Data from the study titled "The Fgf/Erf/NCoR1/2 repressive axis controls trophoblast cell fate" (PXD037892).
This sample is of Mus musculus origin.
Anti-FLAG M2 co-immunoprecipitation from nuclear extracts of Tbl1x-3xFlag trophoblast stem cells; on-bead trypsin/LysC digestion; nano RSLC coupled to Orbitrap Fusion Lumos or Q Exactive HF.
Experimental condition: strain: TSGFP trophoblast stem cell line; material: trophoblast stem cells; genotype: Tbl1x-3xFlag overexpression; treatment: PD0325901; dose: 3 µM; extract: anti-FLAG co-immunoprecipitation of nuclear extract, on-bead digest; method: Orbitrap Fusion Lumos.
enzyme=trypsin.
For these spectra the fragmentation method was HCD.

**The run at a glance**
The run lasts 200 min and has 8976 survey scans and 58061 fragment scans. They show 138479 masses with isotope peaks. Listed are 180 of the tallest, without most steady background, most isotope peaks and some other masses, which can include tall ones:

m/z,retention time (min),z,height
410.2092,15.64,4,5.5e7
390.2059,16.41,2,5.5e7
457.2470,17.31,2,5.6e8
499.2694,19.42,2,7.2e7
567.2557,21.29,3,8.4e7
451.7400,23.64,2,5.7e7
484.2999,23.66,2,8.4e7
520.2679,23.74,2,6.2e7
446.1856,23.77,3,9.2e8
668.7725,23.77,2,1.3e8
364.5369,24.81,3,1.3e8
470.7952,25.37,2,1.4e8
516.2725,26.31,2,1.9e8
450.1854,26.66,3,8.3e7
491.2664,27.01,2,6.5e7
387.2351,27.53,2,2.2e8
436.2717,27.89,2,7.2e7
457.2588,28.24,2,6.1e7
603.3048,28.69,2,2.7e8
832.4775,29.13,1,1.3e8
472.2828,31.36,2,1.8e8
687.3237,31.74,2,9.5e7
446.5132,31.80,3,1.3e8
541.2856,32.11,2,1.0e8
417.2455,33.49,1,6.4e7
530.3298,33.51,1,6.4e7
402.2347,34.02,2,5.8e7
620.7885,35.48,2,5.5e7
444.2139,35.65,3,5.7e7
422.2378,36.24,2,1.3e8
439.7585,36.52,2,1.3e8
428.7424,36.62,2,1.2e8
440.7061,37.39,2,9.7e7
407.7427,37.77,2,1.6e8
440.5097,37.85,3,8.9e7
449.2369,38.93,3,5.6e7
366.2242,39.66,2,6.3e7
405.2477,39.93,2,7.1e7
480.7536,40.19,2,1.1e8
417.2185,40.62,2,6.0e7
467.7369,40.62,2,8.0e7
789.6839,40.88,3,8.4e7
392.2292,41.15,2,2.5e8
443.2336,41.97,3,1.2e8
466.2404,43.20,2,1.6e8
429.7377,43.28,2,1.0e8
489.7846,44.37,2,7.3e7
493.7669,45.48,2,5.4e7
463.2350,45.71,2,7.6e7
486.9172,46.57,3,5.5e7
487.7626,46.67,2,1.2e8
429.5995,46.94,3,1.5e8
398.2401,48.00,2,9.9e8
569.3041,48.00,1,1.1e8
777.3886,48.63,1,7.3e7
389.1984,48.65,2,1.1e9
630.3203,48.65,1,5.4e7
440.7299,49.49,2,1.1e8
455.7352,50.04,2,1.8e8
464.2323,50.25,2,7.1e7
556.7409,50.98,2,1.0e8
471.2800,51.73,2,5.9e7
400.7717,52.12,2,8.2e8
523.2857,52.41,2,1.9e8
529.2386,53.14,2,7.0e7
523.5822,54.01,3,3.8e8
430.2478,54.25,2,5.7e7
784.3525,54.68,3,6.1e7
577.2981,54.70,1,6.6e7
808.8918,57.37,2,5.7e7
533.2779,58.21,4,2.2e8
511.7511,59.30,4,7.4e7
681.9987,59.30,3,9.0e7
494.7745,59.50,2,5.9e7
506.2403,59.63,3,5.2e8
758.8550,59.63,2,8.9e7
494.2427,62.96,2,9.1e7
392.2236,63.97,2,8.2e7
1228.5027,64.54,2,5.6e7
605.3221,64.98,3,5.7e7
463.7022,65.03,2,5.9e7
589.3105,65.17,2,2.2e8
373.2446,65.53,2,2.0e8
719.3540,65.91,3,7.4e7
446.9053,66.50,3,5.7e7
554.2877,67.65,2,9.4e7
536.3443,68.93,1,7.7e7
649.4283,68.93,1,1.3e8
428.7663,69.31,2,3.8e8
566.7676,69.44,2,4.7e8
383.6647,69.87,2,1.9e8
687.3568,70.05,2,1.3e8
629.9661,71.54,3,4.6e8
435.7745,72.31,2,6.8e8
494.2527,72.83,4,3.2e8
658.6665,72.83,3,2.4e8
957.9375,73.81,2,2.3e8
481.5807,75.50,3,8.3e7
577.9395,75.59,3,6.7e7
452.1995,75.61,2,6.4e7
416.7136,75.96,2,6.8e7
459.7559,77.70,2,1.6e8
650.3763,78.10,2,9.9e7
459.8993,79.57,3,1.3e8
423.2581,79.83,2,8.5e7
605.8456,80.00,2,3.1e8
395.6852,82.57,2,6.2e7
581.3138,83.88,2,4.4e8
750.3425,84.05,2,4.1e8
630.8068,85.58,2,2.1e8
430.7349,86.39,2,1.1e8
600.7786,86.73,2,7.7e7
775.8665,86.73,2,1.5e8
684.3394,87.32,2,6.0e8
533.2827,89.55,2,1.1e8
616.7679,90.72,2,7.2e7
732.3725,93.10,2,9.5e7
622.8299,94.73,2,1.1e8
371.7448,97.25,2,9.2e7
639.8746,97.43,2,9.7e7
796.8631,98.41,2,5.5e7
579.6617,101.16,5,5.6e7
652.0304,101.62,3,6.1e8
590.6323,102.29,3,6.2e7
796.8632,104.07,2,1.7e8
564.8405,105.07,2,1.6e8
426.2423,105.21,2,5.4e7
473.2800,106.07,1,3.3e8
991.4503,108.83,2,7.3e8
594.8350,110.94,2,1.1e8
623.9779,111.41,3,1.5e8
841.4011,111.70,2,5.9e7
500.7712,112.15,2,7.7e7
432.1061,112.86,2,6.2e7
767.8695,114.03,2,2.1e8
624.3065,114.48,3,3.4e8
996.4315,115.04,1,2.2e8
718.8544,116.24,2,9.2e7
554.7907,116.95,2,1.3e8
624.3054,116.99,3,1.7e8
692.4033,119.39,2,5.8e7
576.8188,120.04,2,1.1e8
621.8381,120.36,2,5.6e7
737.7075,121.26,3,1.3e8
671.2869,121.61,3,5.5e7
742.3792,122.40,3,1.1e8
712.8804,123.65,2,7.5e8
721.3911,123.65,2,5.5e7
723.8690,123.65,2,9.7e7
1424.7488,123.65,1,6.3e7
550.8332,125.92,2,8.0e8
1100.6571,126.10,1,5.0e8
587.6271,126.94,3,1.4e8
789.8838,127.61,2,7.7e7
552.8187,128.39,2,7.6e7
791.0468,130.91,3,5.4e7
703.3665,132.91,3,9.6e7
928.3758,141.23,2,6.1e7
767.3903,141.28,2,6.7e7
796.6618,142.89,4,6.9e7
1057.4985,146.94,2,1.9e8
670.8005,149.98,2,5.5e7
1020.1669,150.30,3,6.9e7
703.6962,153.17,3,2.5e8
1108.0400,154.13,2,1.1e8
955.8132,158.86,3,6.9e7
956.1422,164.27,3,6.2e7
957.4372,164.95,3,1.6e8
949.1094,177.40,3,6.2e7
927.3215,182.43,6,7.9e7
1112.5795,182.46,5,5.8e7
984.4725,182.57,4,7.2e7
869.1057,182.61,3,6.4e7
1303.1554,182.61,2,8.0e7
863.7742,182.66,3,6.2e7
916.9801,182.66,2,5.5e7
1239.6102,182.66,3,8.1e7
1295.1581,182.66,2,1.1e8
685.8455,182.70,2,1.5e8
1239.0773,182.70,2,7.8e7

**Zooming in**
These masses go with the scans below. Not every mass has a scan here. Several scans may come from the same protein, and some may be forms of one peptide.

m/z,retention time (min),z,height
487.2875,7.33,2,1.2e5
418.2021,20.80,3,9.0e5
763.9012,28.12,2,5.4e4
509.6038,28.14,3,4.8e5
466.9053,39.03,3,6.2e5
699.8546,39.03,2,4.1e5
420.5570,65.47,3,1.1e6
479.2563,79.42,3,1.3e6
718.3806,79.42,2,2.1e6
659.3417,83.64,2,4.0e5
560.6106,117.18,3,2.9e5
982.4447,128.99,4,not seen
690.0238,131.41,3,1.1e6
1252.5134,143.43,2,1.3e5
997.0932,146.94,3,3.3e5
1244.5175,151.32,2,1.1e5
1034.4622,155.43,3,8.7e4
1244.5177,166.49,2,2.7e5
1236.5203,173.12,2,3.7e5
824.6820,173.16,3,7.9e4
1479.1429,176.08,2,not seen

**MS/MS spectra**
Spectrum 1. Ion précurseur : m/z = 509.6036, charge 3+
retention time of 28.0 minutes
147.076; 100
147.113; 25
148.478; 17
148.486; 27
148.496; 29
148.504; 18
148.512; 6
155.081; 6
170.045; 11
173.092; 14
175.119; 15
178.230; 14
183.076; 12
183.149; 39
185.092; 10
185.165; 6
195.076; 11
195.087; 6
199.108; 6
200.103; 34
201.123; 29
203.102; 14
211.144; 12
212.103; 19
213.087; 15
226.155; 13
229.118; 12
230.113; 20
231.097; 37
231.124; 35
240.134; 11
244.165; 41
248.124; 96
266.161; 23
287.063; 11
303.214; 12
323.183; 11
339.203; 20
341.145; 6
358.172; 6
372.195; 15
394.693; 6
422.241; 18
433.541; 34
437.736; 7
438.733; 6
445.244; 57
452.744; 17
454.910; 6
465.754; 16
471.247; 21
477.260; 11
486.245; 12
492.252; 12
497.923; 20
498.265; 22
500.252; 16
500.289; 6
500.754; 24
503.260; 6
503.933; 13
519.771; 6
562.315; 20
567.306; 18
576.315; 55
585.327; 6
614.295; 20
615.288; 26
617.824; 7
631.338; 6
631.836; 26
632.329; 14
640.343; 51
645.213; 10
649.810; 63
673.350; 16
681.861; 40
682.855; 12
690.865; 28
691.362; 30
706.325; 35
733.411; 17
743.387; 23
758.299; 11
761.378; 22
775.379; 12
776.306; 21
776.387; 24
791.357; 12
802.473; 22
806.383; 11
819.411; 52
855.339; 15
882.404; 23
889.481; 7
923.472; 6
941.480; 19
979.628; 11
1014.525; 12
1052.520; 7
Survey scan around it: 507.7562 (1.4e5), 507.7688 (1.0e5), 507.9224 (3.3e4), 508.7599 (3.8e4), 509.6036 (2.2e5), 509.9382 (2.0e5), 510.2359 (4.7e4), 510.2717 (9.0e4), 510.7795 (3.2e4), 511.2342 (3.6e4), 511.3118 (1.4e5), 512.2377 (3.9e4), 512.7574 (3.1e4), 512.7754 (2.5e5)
Interpreted peaks:
  147.076 y1 +Q
  248.124 y2 +T
  266.161 b2 +KH
  323.183 b3 +G
  486.245 b4 +Y
  615.288 b5 +E
  743.387 b6 +K
  372.195 b6++
  941.480 b8 +PT
  471.247 b8++
  519.771 b9++ +P
  576.315 b10++ +I
  640.343 b11++ +Q
  690.865 b12++ +T
  230.113 y2-H2O
  231.097 y2-NH3
  358.172 y3-H2O
  923.472 b8-H2O
  567.306 b10-H2O++
  631.338 b11-H2O++
  631.836 b11-NH3++
  681.861 b12-H2O++
  503.933 precursor-NH3+++
  339.203 int PIQ
  691.362 b12++ isotope
Assignment: KHGYEKPTPIQTQ, almost certain, 99%
Source protein: Probable ATP-dependent RNA helicase DDX46 (Ddx46, Q569Z5)

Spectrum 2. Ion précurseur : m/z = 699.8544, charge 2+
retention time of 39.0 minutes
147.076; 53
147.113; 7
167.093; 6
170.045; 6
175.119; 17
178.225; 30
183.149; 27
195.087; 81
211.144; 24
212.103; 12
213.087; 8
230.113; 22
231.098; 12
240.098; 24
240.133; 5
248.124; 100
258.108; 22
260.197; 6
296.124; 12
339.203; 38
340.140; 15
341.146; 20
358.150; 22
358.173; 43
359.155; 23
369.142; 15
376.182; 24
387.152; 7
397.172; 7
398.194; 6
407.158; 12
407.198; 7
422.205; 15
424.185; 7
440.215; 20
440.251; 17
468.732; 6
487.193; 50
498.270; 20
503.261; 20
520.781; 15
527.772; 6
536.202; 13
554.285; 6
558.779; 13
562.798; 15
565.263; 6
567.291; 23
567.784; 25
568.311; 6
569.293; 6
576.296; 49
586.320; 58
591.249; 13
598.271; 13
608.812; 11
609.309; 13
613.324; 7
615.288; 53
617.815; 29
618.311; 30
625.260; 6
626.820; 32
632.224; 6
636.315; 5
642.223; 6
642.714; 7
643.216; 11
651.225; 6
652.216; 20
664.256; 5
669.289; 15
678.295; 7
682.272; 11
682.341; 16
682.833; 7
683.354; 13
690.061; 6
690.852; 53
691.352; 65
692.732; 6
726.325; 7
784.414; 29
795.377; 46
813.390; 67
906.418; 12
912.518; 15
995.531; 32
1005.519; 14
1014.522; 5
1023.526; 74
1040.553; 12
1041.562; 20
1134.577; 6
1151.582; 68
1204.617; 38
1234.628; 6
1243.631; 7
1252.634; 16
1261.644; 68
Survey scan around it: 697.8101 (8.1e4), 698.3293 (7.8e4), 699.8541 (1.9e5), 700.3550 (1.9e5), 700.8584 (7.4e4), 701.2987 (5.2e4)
Against scan 1, the neutral mass is about 128.09 Da lighter. The peaks in common include that scan's y1 and y2. Shifted by that mass: that scan's b3 to 195.087 (b2 here), b4 to 358.150 (b3 here), b5 to 487.193 (b4 here), b6 to 615.288 (b5 here), b8 to 813.390 (b7 here).
Interpreted peaks:
  147.076 y1 +Q
  248.124 y2 +T
  376.182 y3 +Q
  586.320 y5 +PI
  784.414 y7 +PT
  912.518 y8 +K
  1041.562 y9 +E
  1204.617 y10 +Y
  1261.644 y11 +G
  195.087 b2 +HG
  358.150 b3 +Y
  487.193 b4 +E
  615.288 b5 +K
  813.390 b7 +PT
  407.198 b7++
  1023.526 b9 +PI
  1151.582 b10 +Q
  576.296 b10++
  1252.634 b11 +T
  626.820 b11++
  230.113 y2-H2O
  231.098 y2-NH3
  358.173 y3-H2O
  359.155 y3-NH3
  568.311 y5-H2O
  569.293 y5-NH3
  1243.631 y11-H2O
  340.140 b3-H2O
  795.377 b7-H2O
  398.194 b7-H2O++
  1005.519 b9-H2O
  503.261 b9-H2O++
  567.291 b10-H2O++
  567.784 b10-NH3++
  1234.628 b11-H2O
  617.815 b11-H2O++
  618.311 b11-NH3++
  167.093 a2
  995.531 a9
  690.852 precursor-H2O++
  183.149 int PI-CO
  211.144 int PI
  339.203 int PIQ
  440.251 int TPIQ
  691.352 precursor-H2O++ isotope
Assignment: HGYEKPTPIQTQ, almost certain, 99%
Source protein: Probable ATP-dependent RNA helicase DDX46 (Ddx46, Q569Z5)

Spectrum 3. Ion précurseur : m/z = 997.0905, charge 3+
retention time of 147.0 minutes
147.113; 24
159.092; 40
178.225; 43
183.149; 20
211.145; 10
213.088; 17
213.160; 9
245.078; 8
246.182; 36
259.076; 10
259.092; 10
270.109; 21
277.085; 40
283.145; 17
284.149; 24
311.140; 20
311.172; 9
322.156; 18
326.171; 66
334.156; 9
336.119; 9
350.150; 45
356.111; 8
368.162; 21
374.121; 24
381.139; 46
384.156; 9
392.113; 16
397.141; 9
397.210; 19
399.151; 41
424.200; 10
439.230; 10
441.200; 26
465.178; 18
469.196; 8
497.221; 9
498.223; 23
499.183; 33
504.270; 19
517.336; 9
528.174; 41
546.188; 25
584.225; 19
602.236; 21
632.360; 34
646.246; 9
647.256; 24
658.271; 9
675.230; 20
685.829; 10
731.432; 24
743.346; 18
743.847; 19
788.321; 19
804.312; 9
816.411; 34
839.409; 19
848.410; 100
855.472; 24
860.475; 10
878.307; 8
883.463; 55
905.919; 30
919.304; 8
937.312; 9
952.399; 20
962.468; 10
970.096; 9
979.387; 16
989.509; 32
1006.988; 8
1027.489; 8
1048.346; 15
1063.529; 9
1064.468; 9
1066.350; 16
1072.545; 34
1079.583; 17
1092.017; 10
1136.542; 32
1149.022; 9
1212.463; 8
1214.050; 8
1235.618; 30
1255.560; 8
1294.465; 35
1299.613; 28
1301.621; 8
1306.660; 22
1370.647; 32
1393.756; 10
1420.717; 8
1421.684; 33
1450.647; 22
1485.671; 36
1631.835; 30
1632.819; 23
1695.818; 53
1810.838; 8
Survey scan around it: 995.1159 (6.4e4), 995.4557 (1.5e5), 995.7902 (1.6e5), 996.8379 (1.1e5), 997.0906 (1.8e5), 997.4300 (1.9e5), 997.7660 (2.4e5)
Interpreted peaks:
  147.113 y1 +K
  246.182 y2 +V
  504.270 y4 +EE
  632.360 y5 +K
  731.432 y6 +V
  860.475 y7 +E
  989.509 y8 +E
  1136.542 y9 +M[Oxidation]
  1299.613 y10 +Y
  1370.647 y11 +A
  685.829 y11++
  1485.671 y12 +D
  743.346 y12++
  1695.818 y14 +PL
  848.410 y14++
  1810.838 y15 +D
  905.919 y15++
  962.468 y16++ +L
  1149.022 y19++ +DEE
  937.312 b8
  1066.350 b9 +E
  1294.465 b11 +LD
  1072.545 y9-CH4SO
  1235.618 y10-CH4SO
  1306.660 y11-CH4SO
  1421.684 y12-CH4SO
  816.411 y14-CH4SO++
  839.409 y14-H2O++
  270.109 b3-H2O
  399.151 b4-H2O
  546.188 b5-H2O
  675.230 b6-H2O
  919.304 b8-H2O
  1048.346 b9-H2O
  326.171 int LDP
  356.111 int EDE-H2O
  374.121 int EDE
  392.113 int M[Oxidation]ED
  397.210 int PLDA
  441.200 int DPLD
  743.847 y12++ isotope
Assignment: EGTEM[Oxidation]EDEELDPLDAYM[Oxidation]EEVKEEVK, almost certain, 99%
Source protein: Probable ATP-dependent RNA helicase DDX46 (Ddx46, Q569Z5)

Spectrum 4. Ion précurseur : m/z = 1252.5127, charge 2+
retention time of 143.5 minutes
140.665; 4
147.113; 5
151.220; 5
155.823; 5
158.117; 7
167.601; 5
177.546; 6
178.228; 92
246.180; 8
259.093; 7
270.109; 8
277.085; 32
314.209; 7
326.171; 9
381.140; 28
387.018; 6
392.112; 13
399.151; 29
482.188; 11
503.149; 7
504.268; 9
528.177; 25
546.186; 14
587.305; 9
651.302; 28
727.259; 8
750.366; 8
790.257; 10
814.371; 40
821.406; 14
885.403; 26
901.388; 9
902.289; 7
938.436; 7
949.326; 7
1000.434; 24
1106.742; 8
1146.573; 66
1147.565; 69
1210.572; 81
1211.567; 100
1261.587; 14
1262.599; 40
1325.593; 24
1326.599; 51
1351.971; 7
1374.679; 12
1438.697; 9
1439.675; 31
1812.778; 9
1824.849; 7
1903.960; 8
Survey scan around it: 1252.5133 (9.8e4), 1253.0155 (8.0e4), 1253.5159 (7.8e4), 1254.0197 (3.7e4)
Relative to scan 3, this peptide measures about 485.24 Da lighter. Recurring here: that scan's y1, y2 and y4. Moved by the same mass: that scan's y9 to 651.302 (y5 here), y10 to 814.371 (y6 here), y11 to 885.403 (y7 here), y12 to 1000.434 (y8 here), y14 to 1210.572 (y10 here).
Interpreted peaks:
  147.113 y1 +K
  246.180 y2 +V
  504.268 y4 +EE
  651.302 y5 +M[Oxidation]
  814.371 y6 +Y
  885.403 y7 +A
  1000.434 y8 +D
  1210.572 y10 +PL
  1325.593 y11 +D
  1438.697 y12 +L
  587.305 y5-CH4SO
  750.366 y6-CH4SO
  821.406 y7-CH4SO
  1146.573 y10-CH4SO
  1374.679 y12-CH4SO
  270.109 b3-H2O
  399.151 b4-H2O
  546.186 b5-H2O
  790.257 b7-H2O
  326.171 int LDP
  392.112 int M[Oxidation]ED
  1211.567 y10 isotope
Assignment: EGTEM[Oxidation]EDEELDPLDAYM[Oxidation]EEVK, almost certain, 99%
Source protein: Probable ATP-dependent RNA helicase DDX46 (Ddx46, Q569Z5)

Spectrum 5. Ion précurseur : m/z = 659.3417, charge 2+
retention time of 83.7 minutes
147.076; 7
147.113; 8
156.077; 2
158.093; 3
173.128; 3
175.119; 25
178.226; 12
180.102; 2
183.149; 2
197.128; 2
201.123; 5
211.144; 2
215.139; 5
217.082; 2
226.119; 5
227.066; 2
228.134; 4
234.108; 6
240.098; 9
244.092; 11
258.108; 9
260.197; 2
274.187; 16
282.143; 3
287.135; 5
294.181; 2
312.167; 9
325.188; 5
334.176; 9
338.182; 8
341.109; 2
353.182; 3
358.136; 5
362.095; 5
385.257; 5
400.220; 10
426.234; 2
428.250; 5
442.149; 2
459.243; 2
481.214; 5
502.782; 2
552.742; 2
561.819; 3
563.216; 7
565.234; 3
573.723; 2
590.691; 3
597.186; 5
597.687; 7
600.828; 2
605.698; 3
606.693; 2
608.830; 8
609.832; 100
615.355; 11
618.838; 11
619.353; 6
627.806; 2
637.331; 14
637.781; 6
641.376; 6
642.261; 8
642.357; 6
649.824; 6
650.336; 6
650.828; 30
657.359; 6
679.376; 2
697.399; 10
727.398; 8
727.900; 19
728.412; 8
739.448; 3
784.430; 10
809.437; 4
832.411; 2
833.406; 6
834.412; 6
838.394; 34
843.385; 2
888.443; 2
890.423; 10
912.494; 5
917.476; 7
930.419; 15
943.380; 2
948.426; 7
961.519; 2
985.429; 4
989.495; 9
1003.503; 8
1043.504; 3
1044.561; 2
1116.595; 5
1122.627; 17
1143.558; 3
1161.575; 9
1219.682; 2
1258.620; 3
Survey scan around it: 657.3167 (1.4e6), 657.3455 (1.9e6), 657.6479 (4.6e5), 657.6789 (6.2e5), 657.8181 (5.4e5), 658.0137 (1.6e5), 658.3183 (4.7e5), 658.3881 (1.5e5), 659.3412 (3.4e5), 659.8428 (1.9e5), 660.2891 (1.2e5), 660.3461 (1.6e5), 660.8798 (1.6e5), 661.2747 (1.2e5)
Interpreted peaks:
  175.119 y1 +R
  1161.575 y11
  739.448 b7
  888.443 b8 +C[Methylthio]
  989.495 b9 +T
  1143.558 b11 +PG
  158.093 y1-NH3
  312.167 y3-NH3
  650.336 precursor-H2O++
  650.828 precursor-NH3++
Assignment: RGAEIIVC[Methylthio]TPGR, highly likely, 90%
Source protein: Probable ATP-dependent RNA helicase DDX46 (Ddx46, Q569Z5)

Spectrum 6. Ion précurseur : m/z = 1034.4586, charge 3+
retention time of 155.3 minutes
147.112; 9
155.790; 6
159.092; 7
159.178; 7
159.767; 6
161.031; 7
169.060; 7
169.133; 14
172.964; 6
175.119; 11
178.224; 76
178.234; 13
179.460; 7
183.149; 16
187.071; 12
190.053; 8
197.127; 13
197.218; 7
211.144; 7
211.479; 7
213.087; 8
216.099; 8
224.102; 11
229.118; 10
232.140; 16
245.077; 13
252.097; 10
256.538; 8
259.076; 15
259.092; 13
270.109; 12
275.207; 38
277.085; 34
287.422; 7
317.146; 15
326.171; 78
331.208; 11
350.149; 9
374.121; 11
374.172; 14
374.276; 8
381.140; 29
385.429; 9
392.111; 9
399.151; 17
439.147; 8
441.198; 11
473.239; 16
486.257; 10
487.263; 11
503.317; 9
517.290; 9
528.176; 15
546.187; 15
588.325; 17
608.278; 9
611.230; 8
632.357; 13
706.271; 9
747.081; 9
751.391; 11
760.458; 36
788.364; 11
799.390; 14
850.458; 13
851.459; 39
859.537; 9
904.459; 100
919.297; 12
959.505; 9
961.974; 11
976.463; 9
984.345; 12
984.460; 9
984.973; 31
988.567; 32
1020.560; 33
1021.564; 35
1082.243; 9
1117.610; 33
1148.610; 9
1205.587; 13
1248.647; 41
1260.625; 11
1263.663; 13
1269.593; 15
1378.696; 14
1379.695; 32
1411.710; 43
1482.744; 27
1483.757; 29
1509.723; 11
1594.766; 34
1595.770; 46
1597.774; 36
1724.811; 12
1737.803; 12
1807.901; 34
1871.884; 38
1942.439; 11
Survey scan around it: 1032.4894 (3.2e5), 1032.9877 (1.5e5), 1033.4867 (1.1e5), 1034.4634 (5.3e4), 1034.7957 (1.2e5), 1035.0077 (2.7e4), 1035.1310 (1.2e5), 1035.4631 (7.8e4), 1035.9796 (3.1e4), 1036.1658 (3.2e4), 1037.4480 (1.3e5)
Relative to scan 3, the neutral mass is about 112.10 Da heavier. Shared peaks include scan 3's y1. Moved by the same mass, divided by the ion's charge: scan 3's y9 to 1248.647 (y10 here), y10 to 1411.710 (y11 here), y11 to 1482.744 (y12 here), y12 to 1597.774 (y13 here), y12++ to 799.390 (y13++ here).
Interpreted peaks:
  147.112 y1 +K
  275.207 y2 +K
  374.276 y3 +V
  503.317 y4 +E
  632.357 y5 +E
  760.458 y6 +K
  988.567 y8 +EV
  1117.610 y9 +E
  1248.647 y10 +M
  1411.710 y11 +Y
  1482.744 y12 +A
  1597.774 y13 +D
  799.390 y13++
  1807.901 y15 +PL
  904.459 y15++
  961.974 y16++ +D
  1269.593 y21++
  187.071 b2 +EG
  169.060 b2-H2O
  270.109 b3-H2O
  399.151 b4-H2O
  546.187 b5-H2O
  919.297 b8-H2O
  326.171 int LDP
  374.121 int EDE
  392.111 int M[Oxidation]ED
  441.198 int DPLD
  486.257 int EEVK
  1483.757 y12 isotope
Assignment: EGTEM[Oxidation]EDEELDPLDAYMEEVKEEVKK, almost certain, 99%
Source protein: Probable ATP-dependent RNA helicase DDX46 (Ddx46, Q569Z5)
Apparently also in the isolation window: VPFESEDNQGIVYAWVGR/2 at m/z 1033.50, with y1 175.119, b2 197.127, y2 232.140, y3 331.208, b4 473.239, y4 517.290, y5 588.325, y6 751.391, y7 850.458, y9 1020.560

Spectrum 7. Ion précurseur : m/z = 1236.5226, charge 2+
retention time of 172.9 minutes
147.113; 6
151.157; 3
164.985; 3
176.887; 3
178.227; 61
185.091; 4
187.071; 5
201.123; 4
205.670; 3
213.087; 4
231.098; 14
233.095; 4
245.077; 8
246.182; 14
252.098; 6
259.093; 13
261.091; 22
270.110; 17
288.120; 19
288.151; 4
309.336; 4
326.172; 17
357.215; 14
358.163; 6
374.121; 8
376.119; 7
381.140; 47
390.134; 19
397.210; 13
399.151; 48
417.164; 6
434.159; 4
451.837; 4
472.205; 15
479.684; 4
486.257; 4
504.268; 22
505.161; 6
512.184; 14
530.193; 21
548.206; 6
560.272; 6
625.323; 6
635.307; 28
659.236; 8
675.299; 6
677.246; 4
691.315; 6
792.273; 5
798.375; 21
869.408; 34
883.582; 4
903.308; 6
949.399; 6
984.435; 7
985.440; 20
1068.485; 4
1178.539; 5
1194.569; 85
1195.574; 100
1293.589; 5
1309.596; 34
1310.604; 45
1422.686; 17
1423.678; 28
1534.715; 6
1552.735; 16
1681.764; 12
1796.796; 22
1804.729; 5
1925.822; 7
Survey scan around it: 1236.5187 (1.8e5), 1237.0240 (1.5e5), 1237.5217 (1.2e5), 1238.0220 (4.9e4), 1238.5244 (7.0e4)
Relative to scan 4, the neutral mass is about 31.98 Da lighter. Shared peaks include that scan's y1, y2 and y4.
Interpreted peaks:
  147.113 y1 +K
  246.182 y2 +V
  504.268 y4 +EE
  635.307 y5 +M
  798.375 y6 +Y
  869.408 y7 +A
  984.435 y8 +D
  1194.569 y10 +PL
  1309.596 y11 +D
  1422.686 y12 +L
  187.071 b2 +EG
  288.120 b3 +T
  417.164 b4 +E
  548.206 b5 +M
  677.246 b6 +E
  792.273 b7 +D
  357.215 y3-H2O
  486.257 y4-H2O
  1534.715 y13-NH3
  270.110 b3-H2O
  399.151 b4-H2O
  530.193 b5-H2O
  659.236 b6-H2O
  903.308 b8-H2O
  185.091 int DP-CO
  213.087 int DP
  231.098 int TE
  233.095 int EM-CO
  245.077 int ED
  259.093 int EE
  261.091 int EM
  326.172 int LDP
  358.163 int ELD
  374.121 int EDE
  376.119 int MED
  390.134 int EME
  397.210 int PLDA
  505.161 int EMED
  560.272 int PLDAY
  691.315 int PLDAYM
  1195.574 y10 isotope
  1310.604 y11 isotope
  1423.678 y12 isotope
Assignment: EGTEMEDEELDPLDAYMEEVK, almost certain, 99%
Source protein: Probable ATP-dependent RNA helicase DDX46 (Ddx46, Q569Z5)

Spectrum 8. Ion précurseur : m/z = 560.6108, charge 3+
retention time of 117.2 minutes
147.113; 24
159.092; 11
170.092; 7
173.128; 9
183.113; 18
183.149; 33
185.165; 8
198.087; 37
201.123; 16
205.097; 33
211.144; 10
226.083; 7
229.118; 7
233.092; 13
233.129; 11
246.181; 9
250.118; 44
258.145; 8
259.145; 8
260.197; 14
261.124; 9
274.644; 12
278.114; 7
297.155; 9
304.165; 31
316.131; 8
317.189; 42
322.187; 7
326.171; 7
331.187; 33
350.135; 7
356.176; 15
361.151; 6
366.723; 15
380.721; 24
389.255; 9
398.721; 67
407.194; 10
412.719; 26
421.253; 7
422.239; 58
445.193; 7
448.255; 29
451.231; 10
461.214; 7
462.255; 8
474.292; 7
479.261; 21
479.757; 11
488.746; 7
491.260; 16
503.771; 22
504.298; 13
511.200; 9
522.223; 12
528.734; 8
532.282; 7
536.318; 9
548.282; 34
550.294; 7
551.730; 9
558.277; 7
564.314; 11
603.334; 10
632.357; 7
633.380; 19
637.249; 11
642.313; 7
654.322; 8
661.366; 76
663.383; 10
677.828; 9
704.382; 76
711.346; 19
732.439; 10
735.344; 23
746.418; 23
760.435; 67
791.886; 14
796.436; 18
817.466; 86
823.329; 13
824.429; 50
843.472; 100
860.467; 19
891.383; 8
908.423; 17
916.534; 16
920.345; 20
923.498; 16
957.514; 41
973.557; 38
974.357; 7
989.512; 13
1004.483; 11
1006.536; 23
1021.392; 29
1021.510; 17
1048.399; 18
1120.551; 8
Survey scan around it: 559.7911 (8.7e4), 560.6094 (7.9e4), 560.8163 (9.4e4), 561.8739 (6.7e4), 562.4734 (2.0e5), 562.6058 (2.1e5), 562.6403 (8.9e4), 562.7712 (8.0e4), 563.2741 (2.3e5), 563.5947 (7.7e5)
Relative to scan 3, the neutral mass is about 1309.44 Da lighter. Recurring here: that scan's y1, y2, y5, y7 and y8.
Interpreted peaks:
  147.113 y1 +K
  246.181 y2 +V
  632.357 y5 +KEE
  860.467 y7 +EV
  989.512 y8 +E
  1120.551 y9 +M
  642.313 y10++ +Y
  677.828 y11++ +A
  735.344 y12++ +D
  791.886 y13++ +L
  211.144 b2 +PL
  326.171 b3 +D
  183.149 a2
Assignment: PLDAYMEEVKEEVK, highly likely, 90%
Source protein: Probable ATP-dependent RNA helicase DDX46 (Ddx46, Q569Z5)

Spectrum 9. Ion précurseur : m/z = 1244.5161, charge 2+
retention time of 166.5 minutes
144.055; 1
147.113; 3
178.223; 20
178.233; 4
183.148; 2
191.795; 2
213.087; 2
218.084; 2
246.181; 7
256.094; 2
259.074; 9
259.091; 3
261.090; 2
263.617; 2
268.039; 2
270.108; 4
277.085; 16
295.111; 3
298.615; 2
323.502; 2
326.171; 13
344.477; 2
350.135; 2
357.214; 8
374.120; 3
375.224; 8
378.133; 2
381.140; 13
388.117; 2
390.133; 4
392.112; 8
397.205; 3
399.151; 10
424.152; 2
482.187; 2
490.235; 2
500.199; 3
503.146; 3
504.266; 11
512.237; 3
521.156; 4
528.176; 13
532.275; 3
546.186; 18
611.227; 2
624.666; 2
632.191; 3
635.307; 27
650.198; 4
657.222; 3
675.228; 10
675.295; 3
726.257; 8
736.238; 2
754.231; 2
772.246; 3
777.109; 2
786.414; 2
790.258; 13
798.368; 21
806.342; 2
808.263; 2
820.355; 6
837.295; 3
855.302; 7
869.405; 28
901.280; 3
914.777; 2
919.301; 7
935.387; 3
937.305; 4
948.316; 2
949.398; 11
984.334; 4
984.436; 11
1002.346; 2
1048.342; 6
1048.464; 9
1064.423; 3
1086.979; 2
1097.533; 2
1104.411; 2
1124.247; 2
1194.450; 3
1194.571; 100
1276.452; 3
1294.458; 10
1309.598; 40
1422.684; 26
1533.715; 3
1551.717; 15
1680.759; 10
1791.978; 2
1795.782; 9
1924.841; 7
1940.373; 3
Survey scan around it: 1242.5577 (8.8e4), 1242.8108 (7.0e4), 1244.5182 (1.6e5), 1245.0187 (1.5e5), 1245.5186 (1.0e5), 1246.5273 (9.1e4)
Relative to scan 4, the neutral mass is about 15.99 Da lighter. The peaks in common include that scan's y1, y2 and y4. Moved by the same mass: that scan's y5 to 635.307, y6 to 798.368, y7 to 869.405, y8 to 984.436, y10 to 1194.571.
Interpreted peaks:
  147.113 y1 +K
  246.181 y2 +V
  375.224 y3 +E
  504.266 y4 +E
  635.307 y5 +M
  798.368 y6 +Y
  869.405 y7 +A
  984.436 y8 +D
  1194.571 y10 +PL
  1309.598 y11 +D
  1422.684 y12 +L
  1551.717 y13 +E
  1680.759 y14 +E
  1795.782 y15 +D
  1924.841 y16 +E
  808.263 b7
  937.305 b8 +E
  1294.458 b11 +ELD
  357.214 y3-H2O
  1533.715 y13-H2O
  270.108 b3-H2O
  399.151 b4-H2O
  500.199 b5-CH4SO
  546.186 b5-H2O
  675.228 b6-H2O
  790.258 b7-H2O
  919.301 b8-H2O
  1002.346 b9-CH4SO
  1048.342 b9-H2O
  1276.452 b11-H2O
  213.087 int DP
  259.074 int EM[Oxidation]-H2O
  259.091 int EE
  261.090 int ME
  277.085 int EM[Oxidation]
  295.111 int YM
  326.171 int LDP
  350.135 int DAY
  374.120 int EDE
  378.133 int TEM[Oxidation]
  390.133 int MEE
  392.112 int M[Oxidation]ED
  397.205 int PLDA
  424.152 int YME
  521.156 int EM[Oxidation]ED
Assignment: EGTEM[Oxidation]EDEELDPLDAYMEEVK, almost certain, 99%
Source protein: Probable ATP-dependent RNA helicase DDX46 (Ddx46, Q569Z5)

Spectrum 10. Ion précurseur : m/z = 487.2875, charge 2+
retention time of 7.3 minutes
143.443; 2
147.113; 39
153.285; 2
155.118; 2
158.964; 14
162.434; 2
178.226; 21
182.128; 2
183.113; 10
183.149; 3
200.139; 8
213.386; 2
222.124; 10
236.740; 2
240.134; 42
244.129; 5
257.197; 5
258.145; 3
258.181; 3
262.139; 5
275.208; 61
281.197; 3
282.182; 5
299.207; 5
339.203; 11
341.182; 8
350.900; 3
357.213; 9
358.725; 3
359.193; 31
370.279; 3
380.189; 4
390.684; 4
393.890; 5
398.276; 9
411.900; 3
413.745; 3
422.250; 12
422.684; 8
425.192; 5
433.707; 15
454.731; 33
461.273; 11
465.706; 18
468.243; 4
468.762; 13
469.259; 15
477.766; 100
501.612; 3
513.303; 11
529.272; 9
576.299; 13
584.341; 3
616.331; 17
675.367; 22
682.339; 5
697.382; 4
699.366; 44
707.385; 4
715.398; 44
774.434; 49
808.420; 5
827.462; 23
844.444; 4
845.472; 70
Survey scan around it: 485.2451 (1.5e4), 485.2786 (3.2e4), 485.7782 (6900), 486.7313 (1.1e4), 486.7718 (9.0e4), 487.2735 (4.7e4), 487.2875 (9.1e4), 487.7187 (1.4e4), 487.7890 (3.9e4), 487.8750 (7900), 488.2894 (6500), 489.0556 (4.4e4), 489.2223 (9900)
Interpreted peaks:
  147.113 y1 +K
  275.208 y2 +K
  461.273 y4 +AD
  576.299 y5 +D
  675.367 y6 +V
  774.434 y7 +V
  845.472 y8 +A
  200.139 b2 +KA
  299.207 b3 +V
  398.276 b4 +V
  513.303 b5 +D
  584.341 b6 +A
  699.366 b7 +D
  827.462 b8 +K
  257.197 y2-H2O
  258.181 y2-NH3
  182.128 b2-H2O
  183.113 b2-NH3
  281.197 b3-H2O
  282.182 b3-NH3
  682.339 b7-NH3
  341.182 b7-H2O++
  370.279 a4
  244.129 int DK
Assignment: KAVVDADKK, almost certain, 99%
Source protein: Probable ATP-dependent RNA helicase DDX46 (Ddx46, Q569Z5)
Apparently also in the isolation window: EKVEKPDK/2 at m/z 486.77, with b2 258.145, y2 262.139, b3 357.213, y3 359.193, y5 616.331, y6 715.398

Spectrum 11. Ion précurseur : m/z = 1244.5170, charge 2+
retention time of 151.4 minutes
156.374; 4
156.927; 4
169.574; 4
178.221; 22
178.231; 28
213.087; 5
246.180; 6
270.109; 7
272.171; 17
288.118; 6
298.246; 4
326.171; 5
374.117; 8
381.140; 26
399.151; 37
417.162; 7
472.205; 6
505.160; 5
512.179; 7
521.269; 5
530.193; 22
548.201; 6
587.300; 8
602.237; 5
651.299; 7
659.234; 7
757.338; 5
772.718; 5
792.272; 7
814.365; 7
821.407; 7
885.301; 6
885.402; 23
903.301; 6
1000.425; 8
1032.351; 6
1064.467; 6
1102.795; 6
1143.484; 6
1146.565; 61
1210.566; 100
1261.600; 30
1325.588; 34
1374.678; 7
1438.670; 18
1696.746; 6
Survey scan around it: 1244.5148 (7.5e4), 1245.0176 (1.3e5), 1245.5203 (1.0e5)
Against scan 4, the neutral mass is about 15.99 Da lighter. The peaks in common include that scan's y2, y5, y6, y7, y8, y10, y11 and y12.
Interpreted peaks:
  246.180 y2 +VK
  651.299 y5 +M[Oxidation]EE
  814.365 y6 +Y
  885.402 y7 +A
  1000.425 y8 +D
  1210.566 y10 +PL
  1325.588 y11 +D
  1438.670 y12 +L
  1696.746 y14 +EE
  288.118 b3 +EGT
  417.162 b4 +E
  548.201 b5 +M
  792.272 b7 +ED
  587.300 y5-CH4SO
  1146.565 y10-CH4SO
  1374.678 y12-CH4SO
  270.109 b3-H2O
  399.151 b4-H2O
  530.193 b5-H2O
  659.234 b6-H2O
  903.301 b8-H2O
  1032.351 b9-H2O
  213.087 int DP
  326.171 int LDP
  374.117 int EDE
  505.160 int EMED
Assignment: EGTEMEDEELDPLDAYM[Oxidation]EEVK, almost certain, 99%
Source protein: Probable ATP-dependent RNA helicase DDX46 (Ddx46, Q569Z5)

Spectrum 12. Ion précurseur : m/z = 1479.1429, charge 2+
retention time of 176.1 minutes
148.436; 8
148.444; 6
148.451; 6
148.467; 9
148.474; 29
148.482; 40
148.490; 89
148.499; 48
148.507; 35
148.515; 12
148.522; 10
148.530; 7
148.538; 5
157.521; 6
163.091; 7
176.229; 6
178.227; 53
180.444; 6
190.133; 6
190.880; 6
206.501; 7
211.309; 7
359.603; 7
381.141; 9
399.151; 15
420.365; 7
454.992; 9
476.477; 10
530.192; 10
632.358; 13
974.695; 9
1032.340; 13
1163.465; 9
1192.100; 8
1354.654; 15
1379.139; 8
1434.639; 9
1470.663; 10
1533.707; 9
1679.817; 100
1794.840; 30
Against scan 7, the neutral mass is about 485.24 Da heavier. Moved by the same mass: that scan's y1 to 632.358 (y5 here), y7 to 1354.654 (y11 here), y10 to 1679.817 (y14 here), y11 to 1794.840 (y15 here).
Interpreted peaks:
  632.358 y5
  1354.654 y11
  1679.817 y14 +PLD
  1794.840 y15 +D
  399.151 b4-H2O
  530.192 b5-H2O
  1032.340 b9-H2O
Assignment: EGTEMEDEELDPLDAYMEEVKEEVK, about even, 60%
Source protein: Probable ATP-dependent RNA helicase DDX46 (Ddx46, Q569Z5), if the peptide is right

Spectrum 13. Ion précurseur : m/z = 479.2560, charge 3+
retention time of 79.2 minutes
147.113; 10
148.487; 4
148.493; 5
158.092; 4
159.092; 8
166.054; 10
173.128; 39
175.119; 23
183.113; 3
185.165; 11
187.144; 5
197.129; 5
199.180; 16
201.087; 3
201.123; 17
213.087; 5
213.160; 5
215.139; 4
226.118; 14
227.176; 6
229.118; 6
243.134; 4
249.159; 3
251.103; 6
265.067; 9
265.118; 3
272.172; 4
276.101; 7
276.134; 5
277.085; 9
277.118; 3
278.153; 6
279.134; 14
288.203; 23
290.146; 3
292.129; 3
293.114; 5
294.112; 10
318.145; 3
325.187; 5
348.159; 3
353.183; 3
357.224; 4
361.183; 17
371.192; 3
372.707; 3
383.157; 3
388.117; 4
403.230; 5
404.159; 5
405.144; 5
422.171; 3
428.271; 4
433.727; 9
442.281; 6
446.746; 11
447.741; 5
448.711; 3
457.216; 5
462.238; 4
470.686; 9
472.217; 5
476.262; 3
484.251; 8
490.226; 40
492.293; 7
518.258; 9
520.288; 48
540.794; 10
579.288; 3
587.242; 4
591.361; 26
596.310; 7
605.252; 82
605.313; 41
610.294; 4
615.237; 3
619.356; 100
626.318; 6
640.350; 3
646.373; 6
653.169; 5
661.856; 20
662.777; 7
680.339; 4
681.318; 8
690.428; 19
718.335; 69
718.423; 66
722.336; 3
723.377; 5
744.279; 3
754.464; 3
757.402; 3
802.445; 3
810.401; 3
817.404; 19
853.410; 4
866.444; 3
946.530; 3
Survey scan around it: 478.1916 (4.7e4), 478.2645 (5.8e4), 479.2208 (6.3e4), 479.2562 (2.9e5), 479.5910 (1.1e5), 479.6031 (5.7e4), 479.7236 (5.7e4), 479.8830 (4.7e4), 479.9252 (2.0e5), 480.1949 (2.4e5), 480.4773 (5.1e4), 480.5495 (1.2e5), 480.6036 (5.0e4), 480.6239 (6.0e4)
Interpreted peaks:
  175.119 y1 +R
  290.146 y2 +D
  361.183 y3 +A
  490.226 y4 +E
  605.252 y5 +D
  718.335 y6 +L
  817.404 y7 +V
  357.224 b3 +RVT
  520.288 b4 +Y
  619.356 b5 +V
  718.423 b6 +V
  946.530 b8 +LD
  158.092 y1-NH3
  472.217 y4-H2O
  587.242 y5-H2O
  492.293 a4
  591.361 a5
  690.428 a6
  173.128 int VT-CO
  183.113 int VT-H2O
  185.165 int VL-CO
  201.087 int EA
  201.123 int VT
  213.160 int VL
  229.118 int LD
  265.118 int TY
Assignment: RVTYVVLDEADR, almost certain, 99%
Source protein: Probable ATP-dependent RNA helicase DDX46 (Ddx46, Q569Z5)

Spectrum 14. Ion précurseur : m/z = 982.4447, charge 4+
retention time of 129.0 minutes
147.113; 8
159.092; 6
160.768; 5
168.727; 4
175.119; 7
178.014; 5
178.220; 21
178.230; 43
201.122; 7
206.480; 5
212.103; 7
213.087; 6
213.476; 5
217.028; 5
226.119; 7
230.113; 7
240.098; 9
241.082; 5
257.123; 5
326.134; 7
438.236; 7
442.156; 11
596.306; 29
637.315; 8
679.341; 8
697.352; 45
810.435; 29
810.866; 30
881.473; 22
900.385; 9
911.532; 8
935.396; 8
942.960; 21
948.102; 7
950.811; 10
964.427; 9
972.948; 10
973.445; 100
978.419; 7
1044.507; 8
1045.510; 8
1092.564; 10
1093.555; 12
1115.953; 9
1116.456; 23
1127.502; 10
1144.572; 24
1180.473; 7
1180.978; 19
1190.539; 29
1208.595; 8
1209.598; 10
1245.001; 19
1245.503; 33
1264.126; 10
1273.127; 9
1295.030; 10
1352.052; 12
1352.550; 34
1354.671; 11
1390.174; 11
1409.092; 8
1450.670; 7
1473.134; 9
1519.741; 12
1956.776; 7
Interpreted peaks:
  147.113 y1 +K
  596.306 y5
  697.352 y6 +T
  810.435 y7 +L
  881.473 y8 +A
  1045.510 b9
  1115.953 b19++
  1180.473 b20++ +E
  1245.001 b21++ +E
  1352.052 b23++ +VD
  679.341 y6-H2O
  1092.564 y10-H2O
  1093.555 y10-NH3
  1116.456 b19++ isotope
  1180.978 b20++ isotope
  1245.503 b21++ isotope
  1352.550 b23++ isotope
Assignment: KKGELMENDQDAM[Oxidation]EYSSEEEEVDLQTALTGYQTK selected as M+1, about even, 45% / KKGELMEN[Deamidated]DQDAM[Oxidation]EYSSEEEEVDLQTALTGYQTK, less likely, 15% / KKGELM[Oxidation]ENDQDAMEYSSEEEEVDLQTALTGYQTK selected as M+1, less likely, 10% / KKGELMENDQ[Deamidated]DAM[Oxidation]EYSSEEEEVDLQTALTGYQTK, less likely, 10%
Source protein: Probable ATP-dependent RNA helicase DDX46 (Ddx46, Q569Z5)

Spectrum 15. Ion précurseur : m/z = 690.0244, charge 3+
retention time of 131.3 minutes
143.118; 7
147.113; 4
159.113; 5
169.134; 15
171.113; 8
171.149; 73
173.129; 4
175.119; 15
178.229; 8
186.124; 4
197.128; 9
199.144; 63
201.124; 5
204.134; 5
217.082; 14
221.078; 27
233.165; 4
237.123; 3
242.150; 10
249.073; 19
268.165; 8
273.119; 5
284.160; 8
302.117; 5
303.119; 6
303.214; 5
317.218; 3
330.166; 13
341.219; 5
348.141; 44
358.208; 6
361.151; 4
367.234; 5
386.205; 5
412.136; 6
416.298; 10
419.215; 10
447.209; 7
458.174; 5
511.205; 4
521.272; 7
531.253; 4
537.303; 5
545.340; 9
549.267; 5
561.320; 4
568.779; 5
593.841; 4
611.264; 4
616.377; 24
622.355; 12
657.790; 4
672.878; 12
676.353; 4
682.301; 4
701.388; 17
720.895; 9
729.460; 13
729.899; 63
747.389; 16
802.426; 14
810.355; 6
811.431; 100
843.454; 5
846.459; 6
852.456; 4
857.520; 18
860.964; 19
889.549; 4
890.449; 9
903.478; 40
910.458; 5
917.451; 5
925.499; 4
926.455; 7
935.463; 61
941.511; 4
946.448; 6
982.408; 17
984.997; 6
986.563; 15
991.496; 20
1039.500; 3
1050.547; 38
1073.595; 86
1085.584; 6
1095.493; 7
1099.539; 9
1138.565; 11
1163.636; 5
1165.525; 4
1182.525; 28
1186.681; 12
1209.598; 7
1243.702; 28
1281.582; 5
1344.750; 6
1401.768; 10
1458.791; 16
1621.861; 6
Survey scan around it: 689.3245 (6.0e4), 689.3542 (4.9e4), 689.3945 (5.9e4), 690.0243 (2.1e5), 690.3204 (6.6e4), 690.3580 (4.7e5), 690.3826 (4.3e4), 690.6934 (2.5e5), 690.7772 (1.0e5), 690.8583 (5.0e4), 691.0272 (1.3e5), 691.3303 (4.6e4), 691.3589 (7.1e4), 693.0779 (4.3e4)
Interpreted peaks:
  175.119 y1 +R
  303.214 y2 +K
  416.298 y3 +L
  545.340 y4 +E
  616.377 y5 +A
  729.460 y6 +I
  857.520 y7 +Q
  986.563 y8 +E
  1073.595 y9 +S
  537.303 y9++
  1186.681 y10 +I
  593.841 y10++
  1243.702 y11 +G
  622.355 y11++
  1344.750 y12 +T
  672.878 y12++
  1401.768 y13 +G
  701.388 y13++
  1458.791 y14 +G
  729.899 y14++
  1621.861 y15 +Y
  811.431 y15++
  860.964 y16++ +V
  935.463 y17++ +C[Methylthio]
  984.997 y18++ +V
  199.144 b2 +VV
  348.141 b3 +C[Methylthio]
  447.209 b4 +V
  720.895 y14-H2O++
  802.426 y15-H2O++
  852.456 y16-NH3++
  926.455 y17-H2O++
  171.149 a2
  419.215 a4
  143.118 int GI-CO
  171.113 int GI
  173.129 int IS-CO
  201.124 int IS
  217.082 int SE
  221.078 int VC[Methylthio]-CO
  242.150 int QI
  249.073 int VC[Methylthio]
  273.119 int GGTG
  330.166 int ISE
  412.136 int C[Methylthio]VY
  511.205 int VC[Methylthio]VY
Assignment: VVC[Methylthio]VYGGTGISEQIAELKR, almost certain, 99%
Source protein: Probable ATP-dependent RNA helicase DDX46 (Ddx46, Q569Z5)

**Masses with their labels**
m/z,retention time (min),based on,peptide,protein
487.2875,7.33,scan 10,KAVVDADKK,Ddx46
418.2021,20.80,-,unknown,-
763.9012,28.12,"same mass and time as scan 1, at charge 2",KHGYEKPTPIQTQ,Ddx46
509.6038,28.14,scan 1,KHGYEKPTPIQTQ,Ddx46
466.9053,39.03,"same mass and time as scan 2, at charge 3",HGYEKPTPIQTQ,Ddx46
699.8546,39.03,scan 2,HGYEKPTPIQTQ,Ddx46
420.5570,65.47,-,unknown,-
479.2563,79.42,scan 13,RVTYVVLDEADR,Ddx46
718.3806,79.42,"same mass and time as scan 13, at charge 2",RVTYVVLDEADR,Ddx46
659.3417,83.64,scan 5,RGAEIIVC[Methylthio]TPGR,Ddx46
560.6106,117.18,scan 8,PLDAYMEEVKEEVK,Ddx46
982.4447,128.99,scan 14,KKGELMENDQDAM[Oxidation]EYSSEEEEVDLQTALTGYQTK selected as M+1 (modification uncertain),Ddx46
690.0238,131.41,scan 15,VVC[Methylthio]VYGGTGISEQIAELKR,Ddx46
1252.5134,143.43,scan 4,EGTEM[Oxidation]EDEELDPLDAYM[Oxidation]EEVK,Ddx46
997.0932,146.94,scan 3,EGTEM[Oxidation]EDEELDPLDAYM[Oxidation]EEVKEEVK,Ddx46
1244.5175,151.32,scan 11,EGTEMEDEELDPLDAYM[Oxidation]EEVK,Ddx46
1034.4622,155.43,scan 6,EGTEM[Oxidation]EDEELDPLDAYMEEVKEEVKK,Ddx46
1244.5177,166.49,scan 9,EGTEM[Oxidation]EDEELDPLDAYMEEVK,Ddx46
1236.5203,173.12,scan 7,EGTEMEDEELDPLDAYMEEVK,Ddx46
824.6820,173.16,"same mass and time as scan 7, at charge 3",EGTEMEDEELDPLDAYMEEVK,Ddx46
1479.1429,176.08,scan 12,EGTEMEDEELDPLDAYMEEVKEEVK (uncertain),"Ddx46, if the peptide is right"

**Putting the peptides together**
- Scans 1, 2, 3, 4, 5, 6, 7, 8, 9, 10, 11, 13, 14 and 15: 11 peptides of Probable ATP-dependent RNA helicase DDX46 (Ddx46, Q569Z5). These scans cover residues 216-241, 272-313, 389-401, 476-505 and 522-533 of its 1032 residues. Scan 12 may belong here too.